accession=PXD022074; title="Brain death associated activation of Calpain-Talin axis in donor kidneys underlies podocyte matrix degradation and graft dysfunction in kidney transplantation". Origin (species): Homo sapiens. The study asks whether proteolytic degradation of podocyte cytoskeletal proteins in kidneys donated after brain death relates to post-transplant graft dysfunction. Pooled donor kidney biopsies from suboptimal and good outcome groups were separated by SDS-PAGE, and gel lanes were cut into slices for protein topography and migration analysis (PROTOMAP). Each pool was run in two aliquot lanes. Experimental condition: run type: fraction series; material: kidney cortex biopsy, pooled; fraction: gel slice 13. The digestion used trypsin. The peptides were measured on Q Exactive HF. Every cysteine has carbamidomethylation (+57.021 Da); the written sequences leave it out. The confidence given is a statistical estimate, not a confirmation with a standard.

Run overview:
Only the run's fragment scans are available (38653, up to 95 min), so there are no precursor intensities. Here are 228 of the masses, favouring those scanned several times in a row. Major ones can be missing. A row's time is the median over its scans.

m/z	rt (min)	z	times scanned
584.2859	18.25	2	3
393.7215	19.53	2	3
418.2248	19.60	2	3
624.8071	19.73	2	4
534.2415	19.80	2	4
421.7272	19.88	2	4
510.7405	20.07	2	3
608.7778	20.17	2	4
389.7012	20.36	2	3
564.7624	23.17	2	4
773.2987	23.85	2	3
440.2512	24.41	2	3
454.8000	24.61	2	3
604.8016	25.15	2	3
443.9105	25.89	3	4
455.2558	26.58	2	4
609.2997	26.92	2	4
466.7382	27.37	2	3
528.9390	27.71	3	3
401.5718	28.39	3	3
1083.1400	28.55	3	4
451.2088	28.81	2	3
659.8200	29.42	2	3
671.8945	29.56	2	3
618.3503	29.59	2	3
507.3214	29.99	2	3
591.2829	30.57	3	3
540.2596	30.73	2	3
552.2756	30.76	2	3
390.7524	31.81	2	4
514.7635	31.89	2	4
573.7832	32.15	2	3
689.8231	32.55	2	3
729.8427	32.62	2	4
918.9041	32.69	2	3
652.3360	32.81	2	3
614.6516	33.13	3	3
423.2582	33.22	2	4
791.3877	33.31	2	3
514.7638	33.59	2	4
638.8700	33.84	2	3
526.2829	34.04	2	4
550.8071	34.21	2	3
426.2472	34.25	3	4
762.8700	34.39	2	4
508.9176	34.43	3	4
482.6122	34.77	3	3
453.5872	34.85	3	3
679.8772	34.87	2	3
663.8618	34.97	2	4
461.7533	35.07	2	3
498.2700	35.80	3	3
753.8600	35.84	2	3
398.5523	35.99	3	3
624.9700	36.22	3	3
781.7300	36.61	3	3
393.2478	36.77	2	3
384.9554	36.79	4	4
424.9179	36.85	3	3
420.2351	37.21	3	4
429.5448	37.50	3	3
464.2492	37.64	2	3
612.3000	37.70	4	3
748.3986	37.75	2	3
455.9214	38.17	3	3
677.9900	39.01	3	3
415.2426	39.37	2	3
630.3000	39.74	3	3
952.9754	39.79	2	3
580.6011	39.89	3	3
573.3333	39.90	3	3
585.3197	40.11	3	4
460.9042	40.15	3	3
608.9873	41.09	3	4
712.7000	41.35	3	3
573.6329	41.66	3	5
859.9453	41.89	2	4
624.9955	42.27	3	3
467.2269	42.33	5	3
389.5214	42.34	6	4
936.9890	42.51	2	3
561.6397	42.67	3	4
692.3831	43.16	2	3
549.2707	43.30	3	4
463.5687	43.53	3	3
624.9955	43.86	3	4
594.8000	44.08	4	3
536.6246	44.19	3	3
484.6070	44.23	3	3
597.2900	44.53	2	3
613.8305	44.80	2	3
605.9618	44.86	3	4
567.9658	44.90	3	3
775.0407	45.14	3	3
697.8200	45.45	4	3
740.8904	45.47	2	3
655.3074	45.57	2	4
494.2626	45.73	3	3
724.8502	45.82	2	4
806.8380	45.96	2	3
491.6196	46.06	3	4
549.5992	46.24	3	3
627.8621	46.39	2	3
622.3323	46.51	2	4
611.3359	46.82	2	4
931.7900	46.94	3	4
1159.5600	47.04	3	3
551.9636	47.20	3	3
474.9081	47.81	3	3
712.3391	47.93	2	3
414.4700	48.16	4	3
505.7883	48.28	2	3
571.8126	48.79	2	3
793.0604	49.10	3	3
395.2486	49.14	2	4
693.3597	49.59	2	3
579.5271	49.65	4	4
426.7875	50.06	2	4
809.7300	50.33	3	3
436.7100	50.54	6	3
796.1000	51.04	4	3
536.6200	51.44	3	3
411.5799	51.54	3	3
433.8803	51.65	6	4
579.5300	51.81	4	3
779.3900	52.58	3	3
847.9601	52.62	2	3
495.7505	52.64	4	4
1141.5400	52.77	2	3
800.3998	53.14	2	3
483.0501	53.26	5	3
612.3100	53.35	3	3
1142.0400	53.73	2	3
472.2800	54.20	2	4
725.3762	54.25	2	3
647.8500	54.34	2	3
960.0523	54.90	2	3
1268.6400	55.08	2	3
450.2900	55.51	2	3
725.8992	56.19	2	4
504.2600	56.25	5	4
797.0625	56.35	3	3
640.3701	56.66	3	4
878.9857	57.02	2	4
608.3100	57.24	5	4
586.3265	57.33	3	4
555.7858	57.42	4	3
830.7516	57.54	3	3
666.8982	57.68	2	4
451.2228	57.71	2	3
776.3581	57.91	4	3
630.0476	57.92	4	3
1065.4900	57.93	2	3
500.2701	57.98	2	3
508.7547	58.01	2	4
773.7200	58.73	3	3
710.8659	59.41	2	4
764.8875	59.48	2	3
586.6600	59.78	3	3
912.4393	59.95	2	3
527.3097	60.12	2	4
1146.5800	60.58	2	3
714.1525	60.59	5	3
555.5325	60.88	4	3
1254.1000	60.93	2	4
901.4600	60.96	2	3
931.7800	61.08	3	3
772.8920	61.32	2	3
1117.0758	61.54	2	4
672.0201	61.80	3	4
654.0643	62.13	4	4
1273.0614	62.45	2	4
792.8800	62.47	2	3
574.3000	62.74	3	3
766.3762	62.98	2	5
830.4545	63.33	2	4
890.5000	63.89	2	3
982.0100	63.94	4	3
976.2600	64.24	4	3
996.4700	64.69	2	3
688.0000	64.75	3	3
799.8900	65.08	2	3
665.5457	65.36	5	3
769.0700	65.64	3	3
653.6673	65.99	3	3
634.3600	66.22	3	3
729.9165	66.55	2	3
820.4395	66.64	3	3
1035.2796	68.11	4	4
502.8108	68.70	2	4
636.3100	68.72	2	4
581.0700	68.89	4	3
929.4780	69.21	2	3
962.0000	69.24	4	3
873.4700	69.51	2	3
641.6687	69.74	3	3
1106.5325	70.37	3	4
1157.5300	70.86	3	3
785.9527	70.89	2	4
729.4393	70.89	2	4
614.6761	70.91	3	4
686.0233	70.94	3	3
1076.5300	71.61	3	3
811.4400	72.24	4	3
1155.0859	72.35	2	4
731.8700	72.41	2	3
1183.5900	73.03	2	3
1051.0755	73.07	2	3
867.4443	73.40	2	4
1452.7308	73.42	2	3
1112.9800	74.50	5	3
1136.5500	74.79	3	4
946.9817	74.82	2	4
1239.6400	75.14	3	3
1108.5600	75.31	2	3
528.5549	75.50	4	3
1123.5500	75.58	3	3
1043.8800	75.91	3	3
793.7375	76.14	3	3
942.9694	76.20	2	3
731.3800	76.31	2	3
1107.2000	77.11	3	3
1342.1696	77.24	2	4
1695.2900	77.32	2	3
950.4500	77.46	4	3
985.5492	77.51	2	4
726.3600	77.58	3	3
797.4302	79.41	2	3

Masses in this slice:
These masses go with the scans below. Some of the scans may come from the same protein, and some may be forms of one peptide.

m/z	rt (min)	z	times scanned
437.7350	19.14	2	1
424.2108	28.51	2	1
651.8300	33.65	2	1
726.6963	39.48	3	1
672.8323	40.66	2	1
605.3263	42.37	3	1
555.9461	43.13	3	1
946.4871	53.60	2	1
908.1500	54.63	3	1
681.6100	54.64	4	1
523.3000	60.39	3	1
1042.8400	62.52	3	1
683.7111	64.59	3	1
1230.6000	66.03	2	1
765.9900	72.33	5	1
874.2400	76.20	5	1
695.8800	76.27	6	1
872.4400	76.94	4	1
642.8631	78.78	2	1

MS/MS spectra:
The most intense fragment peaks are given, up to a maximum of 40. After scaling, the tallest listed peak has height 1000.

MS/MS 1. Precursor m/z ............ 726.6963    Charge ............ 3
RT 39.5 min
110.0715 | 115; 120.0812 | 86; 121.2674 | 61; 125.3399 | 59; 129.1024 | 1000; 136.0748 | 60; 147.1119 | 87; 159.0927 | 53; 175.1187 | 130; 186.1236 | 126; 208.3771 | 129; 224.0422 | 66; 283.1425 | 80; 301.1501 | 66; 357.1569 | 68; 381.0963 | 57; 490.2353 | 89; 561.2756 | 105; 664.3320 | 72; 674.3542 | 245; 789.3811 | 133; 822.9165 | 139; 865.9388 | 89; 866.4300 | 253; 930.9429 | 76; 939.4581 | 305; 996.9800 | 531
Peptide call: GKDFSGRPQMATLDIASNNR
Estimated confidence: very likely, 90%
Not ruled out: none in contention
Peaks accounted for: 996.9800 [y18^2], 939.4581 [y17^2], 674.3542 [y6], 789.3811 [y7], 175.1187 [y1], 186.1236 [b2], 561.2756 [y5], 490.2353 [y4], 865.9388 [y16^2], 120.0812 [immonium F], 283.1425 [b3-18], 930.9429 [y17-17^2], 357.1569 [int(PQM)], 301.1501 [b3]

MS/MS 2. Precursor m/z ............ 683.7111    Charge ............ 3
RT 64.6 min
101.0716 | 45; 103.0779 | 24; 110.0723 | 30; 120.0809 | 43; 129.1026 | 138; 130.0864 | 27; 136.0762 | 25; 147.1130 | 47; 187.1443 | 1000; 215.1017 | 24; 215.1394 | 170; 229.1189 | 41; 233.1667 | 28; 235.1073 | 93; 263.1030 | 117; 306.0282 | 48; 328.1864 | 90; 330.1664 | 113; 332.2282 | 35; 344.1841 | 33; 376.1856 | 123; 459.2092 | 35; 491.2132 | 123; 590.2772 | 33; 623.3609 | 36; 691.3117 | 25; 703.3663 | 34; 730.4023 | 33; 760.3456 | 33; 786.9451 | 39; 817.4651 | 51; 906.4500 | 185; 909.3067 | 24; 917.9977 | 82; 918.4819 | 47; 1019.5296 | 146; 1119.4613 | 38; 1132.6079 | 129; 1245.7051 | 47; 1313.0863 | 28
Peptide call: TLDFIDVLLLSKDEDGKK
Estimated confidence: near certain, 99%
Not ruled out: none in contention
Peaks accounted for: 187.1443 [a2], 906.4500 [y8], 215.1394 [b2], 1019.5296 [y9], 129.1026 [y1-18], 1132.6079 [y10], 491.2132 [int(DFID)], 376.1856 [int(LDF)], 263.1030 [int(DF)], 330.1664 [b3], 235.1073 [int(DF-28)], 328.1864 [int(IDV)], 917.9977 [y16^2], 1245.7051 [y11], 147.1130 [y1], 120.0809 [immonium F], 229.1189 [int(LD)], 786.9451 [y14^2], 623.3609 [y11^2], 332.2282 [y3], 730.4023 [y13^2], 130.0864 [y1-17], 215.1017 [int(DV)]

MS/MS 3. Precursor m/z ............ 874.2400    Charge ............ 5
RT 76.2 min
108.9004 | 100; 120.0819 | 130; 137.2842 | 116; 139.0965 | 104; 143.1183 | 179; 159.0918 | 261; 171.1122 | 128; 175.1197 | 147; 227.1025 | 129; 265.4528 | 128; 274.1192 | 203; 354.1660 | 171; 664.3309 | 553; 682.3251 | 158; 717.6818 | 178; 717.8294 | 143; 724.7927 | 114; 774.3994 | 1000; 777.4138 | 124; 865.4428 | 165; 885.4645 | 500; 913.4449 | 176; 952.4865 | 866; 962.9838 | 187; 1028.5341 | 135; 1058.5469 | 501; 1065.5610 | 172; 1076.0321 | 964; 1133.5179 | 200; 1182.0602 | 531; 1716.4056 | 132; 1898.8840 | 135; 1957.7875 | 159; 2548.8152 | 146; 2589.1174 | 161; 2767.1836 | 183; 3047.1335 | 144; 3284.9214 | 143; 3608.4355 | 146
Peptide call: GIICLISVFGTHHNPAVWPDPEVYDPFRFDPENIKER picked at isotope +2
Estimated confidence: toss-up, 50%
Not ruled out: GIICLISVFGTHHN(+0.98)PAVWPDPEVYDPFRFDPENIKER picked at isotope +1, long shot, 5%
Peaks accounted for under the best match: 774.3994 [y12^2], 1076.0321 [y17^2], 1182.0602 [y19^2], 885.4645 [y7], 159.0918 [immonium W], 274.1192 [int(IC)], 962.9838 [y15^2], 143.1183 [a2], 717.6818 [y17^3], 913.4449 [y14^2], 175.1197 [y1], 120.0819 [immonium F], 227.1025 [int(PE)], 171.1122 [b2]

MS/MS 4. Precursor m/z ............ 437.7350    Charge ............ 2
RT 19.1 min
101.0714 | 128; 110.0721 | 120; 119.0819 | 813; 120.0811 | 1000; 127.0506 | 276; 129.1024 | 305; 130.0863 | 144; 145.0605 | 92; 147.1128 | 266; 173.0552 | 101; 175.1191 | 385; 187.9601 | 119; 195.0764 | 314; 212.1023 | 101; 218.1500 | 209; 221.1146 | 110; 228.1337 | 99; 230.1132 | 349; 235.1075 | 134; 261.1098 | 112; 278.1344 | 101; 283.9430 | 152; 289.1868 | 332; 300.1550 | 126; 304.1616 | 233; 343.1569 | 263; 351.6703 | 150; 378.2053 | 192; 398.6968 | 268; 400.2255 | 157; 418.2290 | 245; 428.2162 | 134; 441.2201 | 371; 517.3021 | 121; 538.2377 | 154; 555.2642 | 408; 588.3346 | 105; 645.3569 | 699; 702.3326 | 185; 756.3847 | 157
Peptide call: TQGAVEAAK
Estimated confidence: near certain, 99%
Not ruled out: none in contention
Peaks accounted for: 645.3569 [y7], 230.1132 [b2], 289.1868 [y3], 129.1024 [y1-18], 147.1128 [y1], 418.2290 [y4], 218.1500 [y2], 378.2053 [y8-18^2], 756.3847 [y8-17], 130.0863 [y1-17], 101.0714 [immonium Q], 300.1550 [int(AVE)], 517.3021 [y5], 588.3346 [y6], 212.1023 [b2-18], 228.1337 [int(GAV)]

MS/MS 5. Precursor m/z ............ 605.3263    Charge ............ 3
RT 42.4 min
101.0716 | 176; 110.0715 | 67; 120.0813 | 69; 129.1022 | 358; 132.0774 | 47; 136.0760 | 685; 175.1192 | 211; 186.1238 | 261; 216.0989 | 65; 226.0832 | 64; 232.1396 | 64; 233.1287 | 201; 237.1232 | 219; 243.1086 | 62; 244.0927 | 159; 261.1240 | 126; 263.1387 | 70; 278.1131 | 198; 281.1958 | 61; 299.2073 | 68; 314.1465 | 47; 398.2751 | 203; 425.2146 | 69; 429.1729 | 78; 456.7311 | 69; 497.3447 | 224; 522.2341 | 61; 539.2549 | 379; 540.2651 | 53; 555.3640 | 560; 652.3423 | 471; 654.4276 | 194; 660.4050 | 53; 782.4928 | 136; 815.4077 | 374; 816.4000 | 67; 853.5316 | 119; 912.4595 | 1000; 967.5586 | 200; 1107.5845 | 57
Peptide call: GKIVVYNQPYINYSR
Estimated confidence: near certain, 99%
Not ruled out: none in contention
Peaks accounted for: 912.4595 [y7], 136.0760 [immonium Y], 652.3423 [y5], 539.2549 [y4], 815.4077 [y6], 186.1238 [b2], 497.3447 [b5], 175.1192 [y1], 398.2751 [b4], 278.1131 [int(YN)], 101.0716 [immonium Q], 261.1240 [y4-18^2], 263.1387 [int(VY)], 456.7311 [y7^2], 425.2146 [y3], 299.2073 [b3], 243.1086 [int(NQ)], 522.2341 [y4-17], 281.1958 [b3-18], 660.4050 [b6]

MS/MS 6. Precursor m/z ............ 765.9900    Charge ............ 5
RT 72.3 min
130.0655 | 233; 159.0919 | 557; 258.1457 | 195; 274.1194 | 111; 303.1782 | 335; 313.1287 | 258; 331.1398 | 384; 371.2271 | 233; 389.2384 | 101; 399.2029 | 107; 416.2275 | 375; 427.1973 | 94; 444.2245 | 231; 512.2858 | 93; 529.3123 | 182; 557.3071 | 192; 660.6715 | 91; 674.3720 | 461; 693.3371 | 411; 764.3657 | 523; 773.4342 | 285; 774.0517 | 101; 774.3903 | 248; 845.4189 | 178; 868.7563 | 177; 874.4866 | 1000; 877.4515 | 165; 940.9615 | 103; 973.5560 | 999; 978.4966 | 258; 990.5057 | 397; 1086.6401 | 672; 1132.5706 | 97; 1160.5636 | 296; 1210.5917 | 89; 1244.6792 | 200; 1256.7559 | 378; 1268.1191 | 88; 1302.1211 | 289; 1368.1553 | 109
Peptide call: YAHLSARPADEIAVDRDVPWGVDSLITLAFQDQR picked at isotope +1
Estimated confidence: long shot, 30%
Not ruled out: none in contention
Peaks accounted for: 159.0919 [immonium W], 764.3657 [y6], 693.3371 [y5], 990.5057 [b18^2], 303.1782 [y2], 1160.5636 [b21^2], 1302.1211 [b24-18^2], 978.4966 [y8], 774.3903 [b21^3+i], 845.4189 [b23^3], 877.4515 [y7], 940.9615 [b17^2], 774.0517 [b21^3], 660.6715 [b18^3]

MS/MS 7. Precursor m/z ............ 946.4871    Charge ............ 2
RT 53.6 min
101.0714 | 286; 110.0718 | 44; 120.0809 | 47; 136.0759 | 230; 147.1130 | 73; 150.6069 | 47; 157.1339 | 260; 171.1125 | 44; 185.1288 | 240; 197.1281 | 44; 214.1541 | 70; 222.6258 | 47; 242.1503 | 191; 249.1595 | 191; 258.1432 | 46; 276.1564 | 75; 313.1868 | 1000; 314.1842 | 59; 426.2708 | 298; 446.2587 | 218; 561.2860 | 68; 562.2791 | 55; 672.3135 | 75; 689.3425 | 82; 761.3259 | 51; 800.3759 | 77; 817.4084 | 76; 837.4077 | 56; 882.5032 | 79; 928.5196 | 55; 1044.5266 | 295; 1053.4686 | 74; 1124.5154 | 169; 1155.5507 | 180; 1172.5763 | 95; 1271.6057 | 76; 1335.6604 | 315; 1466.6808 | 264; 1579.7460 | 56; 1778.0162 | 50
Peptide call: AIQIMYQNLQQDGLEK
Estimated confidence: near certain, 99%
Not ruled out: none in contention
Peaks accounted for: 313.1868 [b3], 1335.6604 [y11], 426.2708 [b4], 1044.5266 [y9], 101.0714 [immonium Q], 1466.6808 [y12], 157.1339 [a2], 185.1288 [b2], 136.0759 [immonium Y], 446.2587 [y4], 242.1503 [int(IQ)], 1155.5507 [y10-17], 1172.5763 [y10], 689.3425 [y6], 800.3759 [y7-17], 817.4084 [y7], 276.1564 [y2], 672.3135 [y6-17], 147.1130 [y1], 214.1541 [int(IQ-28)], 561.2860 [y5], 258.1432 [y2-18], 171.1125 [int(GL)]

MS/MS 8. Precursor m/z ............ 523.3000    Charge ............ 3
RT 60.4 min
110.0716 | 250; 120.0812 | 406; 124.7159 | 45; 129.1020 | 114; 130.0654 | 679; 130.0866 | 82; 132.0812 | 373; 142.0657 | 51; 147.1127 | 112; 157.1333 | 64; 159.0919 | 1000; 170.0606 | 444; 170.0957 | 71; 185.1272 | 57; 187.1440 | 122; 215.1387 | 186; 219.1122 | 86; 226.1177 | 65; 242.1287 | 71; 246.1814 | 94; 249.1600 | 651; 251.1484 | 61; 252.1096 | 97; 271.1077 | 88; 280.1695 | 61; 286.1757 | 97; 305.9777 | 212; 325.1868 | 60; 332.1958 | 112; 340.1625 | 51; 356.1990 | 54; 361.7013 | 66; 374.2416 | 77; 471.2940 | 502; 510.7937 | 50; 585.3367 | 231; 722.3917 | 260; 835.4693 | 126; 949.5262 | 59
Peptide call: WTLAFLLHNPQVK picked at isotope +1
Estimated confidence: near certain, 99%
Not ruled out: none in contention
Peaks accounted for: 159.0919 [immonium W], 471.2940 [y4], 120.0812 [immonium F], 722.3917 [y6], 110.0716 [immonium H], 585.3367 [y5], 215.1387 [int(TL)], 835.4693 [y7], 187.1440 [int(TL-28)], 129.1020 [y1-18], 147.1127 [y1], 332.1958 [int(LAF)], 252.1096 [int(HN)], 286.1757 [int(TLA)], 246.1814 [y2], 219.1122 [int(AF)], 130.0866 [y1-17], 374.2416 [y3], 361.7013 [y6^2], 226.1177 [int(PQ)], 157.1333 [int(LA-28)], 251.1484 [int(LH)], 325.1868 [int(PQV)], 185.1272 [int(LA)], 340.1625 [int(NPQ)]

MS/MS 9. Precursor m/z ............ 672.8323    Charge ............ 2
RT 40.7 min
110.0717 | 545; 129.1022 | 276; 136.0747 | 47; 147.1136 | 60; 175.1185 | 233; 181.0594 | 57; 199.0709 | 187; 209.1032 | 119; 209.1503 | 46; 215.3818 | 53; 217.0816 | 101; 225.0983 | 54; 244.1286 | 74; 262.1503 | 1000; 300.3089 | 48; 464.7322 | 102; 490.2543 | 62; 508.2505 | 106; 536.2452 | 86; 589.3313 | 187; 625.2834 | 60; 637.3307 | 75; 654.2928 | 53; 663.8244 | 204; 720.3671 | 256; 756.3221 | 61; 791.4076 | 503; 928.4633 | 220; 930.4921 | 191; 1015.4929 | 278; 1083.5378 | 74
Peptide call: (+42.01)-SSLSHAMVIDSR
Estimated confidence: very likely, 90%
Not ruled out: none in contention
Peaks accounted for: 262.1503 [y2], 110.0717 [immonium H], 791.4076 [y7], 1015.4929 [y9], 720.3671 [y6], 175.1185 [y1], 928.4633 [y8], 663.8244 [prec-18^2], 199.0709 [b2-18], 589.3313 [y5], 209.1032 [int(HA)], 508.2505 [y9^2], 464.7322 [y8^2], 217.0816 [b2], 536.2452 [b5-18], 490.2543 [y4], 756.3221 [b7], 625.2834 [b6], 225.0983 [int(SH)]

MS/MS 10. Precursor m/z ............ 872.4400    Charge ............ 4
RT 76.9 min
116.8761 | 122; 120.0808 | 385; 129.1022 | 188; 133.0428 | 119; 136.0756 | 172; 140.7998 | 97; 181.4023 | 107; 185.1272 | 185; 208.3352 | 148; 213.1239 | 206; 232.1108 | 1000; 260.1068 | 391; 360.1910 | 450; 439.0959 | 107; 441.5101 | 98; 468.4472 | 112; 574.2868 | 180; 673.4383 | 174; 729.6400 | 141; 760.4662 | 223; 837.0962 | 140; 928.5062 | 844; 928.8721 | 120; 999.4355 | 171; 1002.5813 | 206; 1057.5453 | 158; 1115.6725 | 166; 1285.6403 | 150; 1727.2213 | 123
Peptide call: CVFSFDSHCQEKPSEYIAAILELSALVSKR picked at isotope +2
Estimated confidence: toss-up, 60%
Not ruled out: none in contention
Peaks accounted for: 232.1108 [a2], 260.1068 [b2], 120.0808 [immonium F], 760.4662 [y7], 1002.5813 [y9], 185.1272 [int(IA)], 673.4383 [y6], 136.0756 [immonium Y], 1115.6725 [y10], 133.0428 [a1]

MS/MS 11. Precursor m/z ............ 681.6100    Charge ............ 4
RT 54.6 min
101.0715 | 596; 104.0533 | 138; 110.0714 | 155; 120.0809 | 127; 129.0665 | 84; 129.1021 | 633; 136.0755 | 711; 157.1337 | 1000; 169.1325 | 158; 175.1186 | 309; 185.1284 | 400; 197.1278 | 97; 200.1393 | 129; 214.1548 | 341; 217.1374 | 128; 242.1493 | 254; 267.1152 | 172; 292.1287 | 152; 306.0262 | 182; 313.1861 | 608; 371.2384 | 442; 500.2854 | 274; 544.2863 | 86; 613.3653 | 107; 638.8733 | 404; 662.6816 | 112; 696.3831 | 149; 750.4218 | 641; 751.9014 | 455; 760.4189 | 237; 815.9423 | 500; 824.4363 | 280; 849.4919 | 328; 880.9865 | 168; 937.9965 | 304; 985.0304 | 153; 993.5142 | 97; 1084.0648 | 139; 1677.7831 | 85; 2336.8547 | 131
Peptide call: AIQIMYQ(+0.98)NLQQDGLEKVHLEPVR
Estimated confidence: toss-up, 45%
Not ruled out: AIQIMYQN(+0.98)LQQDGLEKVHLEPVR, long shot, 30%; AIQIMYQNLQQDGLEKVHLEPVR picked at isotope +1, long shot, 15%
Peaks accounted for under the best match: 157.1337 [a2], 136.0755 [immonium Y], 750.4218 [y6], 313.1861 [b3], 101.0715 [immonium Q], 815.9423 [y14-17^2], 751.9014 [y13-17^2], 371.2384 [y3], 638.8733 [y11^2], 185.1284 [b2], 214.1548 [int(IQ-28)], 849.4919 [y7], 175.1186 [y1], 937.9965 [y16^2], 824.4363 [y14^2], 500.2854 [y4], 242.1493 [int(IQ)], 760.4189 [y13^2], 880.9865 [y15^2], 169.1325 [int(PV-28)], 110.0714 [immonium H], 696.3831 [y12^2], 1084.0648 [y18^2], 104.0533 [immonium M], 613.3653 [y5], 993.5142 [y17-18^2], 197.1278 [int(PV)]

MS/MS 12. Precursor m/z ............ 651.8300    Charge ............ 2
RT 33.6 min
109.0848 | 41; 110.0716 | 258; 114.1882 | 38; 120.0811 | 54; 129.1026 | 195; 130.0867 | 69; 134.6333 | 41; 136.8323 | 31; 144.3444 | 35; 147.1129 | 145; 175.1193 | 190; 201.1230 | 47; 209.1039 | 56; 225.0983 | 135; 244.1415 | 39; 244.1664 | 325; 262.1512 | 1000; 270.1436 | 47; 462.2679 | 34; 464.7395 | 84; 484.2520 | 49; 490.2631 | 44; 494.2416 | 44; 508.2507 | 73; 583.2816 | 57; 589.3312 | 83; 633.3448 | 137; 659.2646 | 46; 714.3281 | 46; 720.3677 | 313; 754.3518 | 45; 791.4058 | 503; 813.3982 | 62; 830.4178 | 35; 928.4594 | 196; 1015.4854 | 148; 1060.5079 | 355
Against scan 9, the neutral mass is about 42.00 Da lighter. Shared peaks include that scan's y4, y5, y6, y7, y8, y8^2, y9 and y9^2. Shifted by that mass: that scan's b6 to 583.2816, b7 to 714.3281.
Peptide call: SSLSHAMVIDSR
Estimated confidence: near certain, 99%
Not ruled out: none in contention
Peaks accounted for: 262.1512 [y2], 791.4058 [y7], 720.3677 [y6], 110.0716 [immonium H], 928.4594 [y8], 175.1193 [y1], 1015.4854 [y9], 225.0983 [int(SH)], 464.7395 [y8^2], 589.3312 [y5], 508.2507 [y9^2], 813.3982 [b8], 583.2816 [b6], 209.1039 [int(HA)], 201.1230 [int(SL)], 270.1436 [b3-18], 714.3281 [b7], 494.2416 [b5-18], 490.2631 [y4], 244.1415 [y2-18]

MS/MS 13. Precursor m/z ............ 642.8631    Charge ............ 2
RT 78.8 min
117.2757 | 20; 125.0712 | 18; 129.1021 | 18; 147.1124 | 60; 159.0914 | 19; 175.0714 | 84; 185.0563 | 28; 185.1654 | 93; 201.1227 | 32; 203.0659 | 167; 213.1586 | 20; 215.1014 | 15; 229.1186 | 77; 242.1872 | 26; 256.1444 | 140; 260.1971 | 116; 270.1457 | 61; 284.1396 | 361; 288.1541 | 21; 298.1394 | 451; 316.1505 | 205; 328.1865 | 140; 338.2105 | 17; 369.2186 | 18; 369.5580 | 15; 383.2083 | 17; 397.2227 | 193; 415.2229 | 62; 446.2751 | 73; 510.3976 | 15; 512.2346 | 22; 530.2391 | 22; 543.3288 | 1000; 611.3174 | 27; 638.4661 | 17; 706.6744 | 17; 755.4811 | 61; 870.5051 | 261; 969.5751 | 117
Peptide call: DSLVDLVPWLK
Estimated confidence: near certain, 99%
Not ruled out: none in contention
Peaks accounted for: 543.3288 [y4], 298.1394 [b3-18], 284.1396 [int(PW)], 870.5051 [y7], 316.1505 [b3], 397.2227 [int(PWL)], 203.0659 [b2], 256.1444 [int(PW-28)], 328.1865 [int(LVD)], 969.5751 [y8], 260.1971 [y2], 185.1654 [int(LV-28)], 175.0714 [a2], 229.1186 [int(DL)], 446.2751 [y3], 415.2229 [b4], 755.4811 [y6], 147.1124 [y1], 201.1227 [int(SL)], 185.0563 [b2-18], 242.1872 [y2-18], 512.2346 [b5-18], 288.1541 [a3], 213.1586 [int(LV)], 159.0914 [immonium W], 129.1021 [y1-18], 383.2083 [int(VPW)], 215.1014 [int(VD)]

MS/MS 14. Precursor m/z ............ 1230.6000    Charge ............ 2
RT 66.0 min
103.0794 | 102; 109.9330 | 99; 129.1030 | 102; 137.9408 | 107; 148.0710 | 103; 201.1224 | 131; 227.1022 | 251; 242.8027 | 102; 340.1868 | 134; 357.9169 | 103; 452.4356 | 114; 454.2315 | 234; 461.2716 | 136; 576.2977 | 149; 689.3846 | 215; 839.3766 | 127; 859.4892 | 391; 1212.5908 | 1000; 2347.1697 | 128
Peptide call: NGDPELNVIQN(+0.98)YNEGIIDNLSK
Estimated confidence: long shot, 15%
Not ruled out: N(+0.98)GDPELNVIQNYNEGIIDNLSK, long shot, 15%; NGDPELNVIQNYNEGIIDNLSK picked at isotope +1, long shot, 10%; NGDPELNVIQNYN(+0.98)EGIIDNLSK, long shot, 10%
Peaks accounted for under the best match: 859.4892 [y8], 454.2315 [int(PELN)], 689.3846 [y6], 576.2977 [y5], 461.2716 [y4], 340.1868 [int(PEL)], 129.1030 [y1-18]

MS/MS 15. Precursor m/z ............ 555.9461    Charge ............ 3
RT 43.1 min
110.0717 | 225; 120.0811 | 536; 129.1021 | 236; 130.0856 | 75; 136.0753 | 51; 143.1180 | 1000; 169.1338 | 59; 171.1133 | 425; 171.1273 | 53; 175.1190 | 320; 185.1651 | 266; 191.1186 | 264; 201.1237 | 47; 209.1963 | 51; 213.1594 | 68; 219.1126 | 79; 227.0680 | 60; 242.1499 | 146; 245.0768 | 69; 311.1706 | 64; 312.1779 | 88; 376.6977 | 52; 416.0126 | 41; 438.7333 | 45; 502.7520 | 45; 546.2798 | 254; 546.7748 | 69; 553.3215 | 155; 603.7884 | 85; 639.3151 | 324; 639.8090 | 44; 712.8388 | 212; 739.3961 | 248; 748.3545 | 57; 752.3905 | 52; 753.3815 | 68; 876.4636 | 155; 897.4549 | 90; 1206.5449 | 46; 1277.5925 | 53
Peptide call: GIAFADSGAHWQLHR
Estimated confidence: near certain, 99%
Not ruled out: none in contention
Peaks accounted for: 143.1180 [a2], 120.0811 [immonium F], 171.1133 [b2], 639.3151 [y11^2], 175.1190 [y1], 191.1186 [int(AF-28)], 546.2798 [y9^2], 739.3961 [y5], 110.0717 [immonium H], 712.8388 [y12^2], 553.3215 [y4], 876.4636 [y6], 242.1499 [b3], 312.1779 [y2], 603.7884 [y10^2], 219.1126 [int(AF)], 748.3545 [y13^2], 1277.5925 [y11], 438.7333 [y6^2]

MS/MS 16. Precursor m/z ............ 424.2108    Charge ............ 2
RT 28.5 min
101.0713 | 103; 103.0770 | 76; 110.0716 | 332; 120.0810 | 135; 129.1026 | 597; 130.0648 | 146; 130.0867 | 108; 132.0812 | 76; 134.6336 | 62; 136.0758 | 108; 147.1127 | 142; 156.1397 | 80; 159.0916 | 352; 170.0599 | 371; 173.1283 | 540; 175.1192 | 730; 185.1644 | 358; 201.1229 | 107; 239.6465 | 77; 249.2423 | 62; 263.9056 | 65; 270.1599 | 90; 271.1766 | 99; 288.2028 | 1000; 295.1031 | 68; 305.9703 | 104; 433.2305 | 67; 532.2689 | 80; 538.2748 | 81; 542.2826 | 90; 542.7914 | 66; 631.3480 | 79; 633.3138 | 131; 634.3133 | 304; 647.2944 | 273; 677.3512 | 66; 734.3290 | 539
Peptide call: LSDEDIR
Estimated confidence: near certain, 98%
Not ruled out: none in contention
Peaks accounted for: 288.2028 [y2], 175.1192 [y1], 173.1283 [a2], 734.3290 [y6], 647.2944 [y5], 201.1229 [b2], 271.1766 [y2-17], 532.2689 [y4]

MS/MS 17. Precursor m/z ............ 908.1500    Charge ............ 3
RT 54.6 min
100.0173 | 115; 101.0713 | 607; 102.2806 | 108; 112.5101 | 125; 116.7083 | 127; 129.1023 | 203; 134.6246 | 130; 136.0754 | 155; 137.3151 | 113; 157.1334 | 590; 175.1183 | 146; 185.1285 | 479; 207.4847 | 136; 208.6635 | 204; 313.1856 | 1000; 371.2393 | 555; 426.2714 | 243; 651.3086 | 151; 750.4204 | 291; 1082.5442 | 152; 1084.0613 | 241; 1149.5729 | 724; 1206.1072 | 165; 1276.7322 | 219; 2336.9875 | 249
Against scan 7, the neutral mass is about 830.47 Da heavier. Shared peaks include scan 7's b2, b3 and b4. Shifted by that mass: scan 7's y4 to 1276.7322 (y11 here).
Peptide call: AIQIMYQNLQQDGLEKVHLEPVR
Estimated confidence: very likely, 90%
Not ruled out: none in contention
Peaks accounted for: 313.1856 [b3], 101.0713 [immonium Q], 157.1334 [a2], 371.2393 [y3], 185.1285 [b2], 750.4204 [y6], 426.2714 [b4], 1276.7322 [y11], 136.0754 [immonium Y], 175.1183 [y1]

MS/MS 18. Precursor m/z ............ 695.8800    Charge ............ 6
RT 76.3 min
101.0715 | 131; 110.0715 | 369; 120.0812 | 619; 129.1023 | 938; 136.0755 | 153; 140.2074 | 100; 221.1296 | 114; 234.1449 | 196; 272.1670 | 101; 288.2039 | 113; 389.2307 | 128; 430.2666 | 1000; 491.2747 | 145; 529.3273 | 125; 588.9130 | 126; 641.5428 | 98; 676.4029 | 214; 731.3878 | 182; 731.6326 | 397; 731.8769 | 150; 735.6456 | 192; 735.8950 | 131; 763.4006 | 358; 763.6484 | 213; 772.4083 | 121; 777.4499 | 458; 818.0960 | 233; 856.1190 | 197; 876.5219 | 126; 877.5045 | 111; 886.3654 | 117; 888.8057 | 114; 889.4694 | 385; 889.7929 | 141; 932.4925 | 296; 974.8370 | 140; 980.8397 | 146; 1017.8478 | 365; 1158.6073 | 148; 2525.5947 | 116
Peptide call: GAKPHFITSSVEHDSIRLPLEHLVEEQVAAVTFVPVSK picked at isotope +3
Estimated confidence: very likely, 85%
Not ruled out: none in contention
Peaks accounted for: 430.2666 [y4], 129.1023 [y1-18], 120.0812 [immonium F], 777.4499 [y7], 110.0715 [immonium H], 818.0960 [b22^3], 676.4029 [y6], 234.1449 [y2], 491.2747 [b5], 974.8370 [b26^3], 101.0715 [a2], 389.2307 [y7^2], 876.5219 [y8], 529.3273 [y5], 772.4083 [b21^3], 888.8057 [b24^3]

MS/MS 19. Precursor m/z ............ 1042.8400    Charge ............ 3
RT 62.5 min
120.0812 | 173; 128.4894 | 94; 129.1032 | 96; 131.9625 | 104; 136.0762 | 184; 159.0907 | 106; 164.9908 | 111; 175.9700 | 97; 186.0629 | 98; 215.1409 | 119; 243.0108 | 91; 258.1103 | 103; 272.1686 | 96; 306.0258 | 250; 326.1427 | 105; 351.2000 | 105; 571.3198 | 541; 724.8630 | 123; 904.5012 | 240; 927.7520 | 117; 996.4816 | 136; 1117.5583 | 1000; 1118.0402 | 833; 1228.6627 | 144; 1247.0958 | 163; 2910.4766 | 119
Peptide call: LELNYCVPMGVQTGDRICDGVQFGAGIR picked at isotope +1
Estimated confidence: toss-up, 55%
Not ruled out: none in contention
Peaks accounted for: 1117.5583 [y21^2], 904.5012 [y9], 136.0762 [immonium Y], 120.0812 [immonium F], 1247.0958 [y23^2], 724.8630 [y13^2], 215.1409 [a2]

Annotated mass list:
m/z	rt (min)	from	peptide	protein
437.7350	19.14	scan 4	TQGAVEAAK	CPQ
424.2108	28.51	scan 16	LSDEDIR	CYP4F2 (or a close relative)
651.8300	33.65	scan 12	SSLSHAMVIDSR	SAMM50
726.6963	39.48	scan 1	GKDFSGRPQMATLDIASNNR	CYP17A1
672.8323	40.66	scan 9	(+42.01)-SSLSHAMVIDSR	SAMM50
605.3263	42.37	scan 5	GKIVVYNQPYINYSR	CPQ
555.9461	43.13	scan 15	GIAFADSGAHWQLHR	CYP17A1
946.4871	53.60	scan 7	AIQIMYQNLQQDGLEK	CPQ
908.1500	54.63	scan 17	AIQIMYQNLQQDGLEKVHLEPVR	CPQ
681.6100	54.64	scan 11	AIQIMYQ(+0.98)NLQQDGLEKVHLEPVR (uncertain)	CPQ
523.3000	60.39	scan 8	WTLAFLLHNPQVK picked at isotope +1	CYP17A1
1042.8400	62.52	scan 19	LELNYCVPMGVQTGDRICDGVQFGAGIR picked at isotope +1 (uncertain)	SAMM50, if the peptide is right
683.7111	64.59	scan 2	TLDFIDVLLLSKDEDGKK	CYP4F2 (or a close relative)
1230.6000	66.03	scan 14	NGDPELNVIQN(+0.98)YNEGIIDNLSK (only a guess)	CYP17A1, if the peptide is right
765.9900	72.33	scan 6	YAHLSARPADEIAVDRDVPWGVDSLITLAFQDQR picked at isotope +1 (only a guess)	FSCN1, if the peptide is right
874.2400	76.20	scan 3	GIICLISVFGTHHNPAVWPDPEVYDPFRFDPENIKER picked at isotope +2 (uncertain)	CYP4F2, if the peptide is right
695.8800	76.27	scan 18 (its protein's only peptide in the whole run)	GAKPHFITSSVEHDSIRLPLEHLVEEQVAAVTFVPVSK picked at isotope +3	SCLY (rests on one peptide)
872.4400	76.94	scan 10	CVFSFDSHCQEKPSEYIAAILELSALVSKR picked at isotope +2 (uncertain)	CYP4F2, if the peptide is right
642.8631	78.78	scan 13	DSLVDLVPWLK	CYP17A1

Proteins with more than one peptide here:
- Scans 1, 8, 13 and 15: 4 peptides of Steroid 17-alpha-hydroxylase/17,20 lyase (CYP17A1, P05093). These scans cover residues 90-109, 111-125, 212-222 and 313-325 of its 508 residues. Scan 14 may belong here too.
- Scans 2 and 16: 2 peptides of Cytochrome P450 4F2 (CYP4F2, P78329). These scans cover residues 295-319 of its 520 residues. Each could also come from a close relative. Scans 3 and 10 may belong here too.
- Scans 4, 5, 7, 11 and 17: 4 peptides of Carboxypeptidase Q (CPQ, Q9Y646). These scans cover residues 87-109, 168-182 and 188-196 of its 472 residues.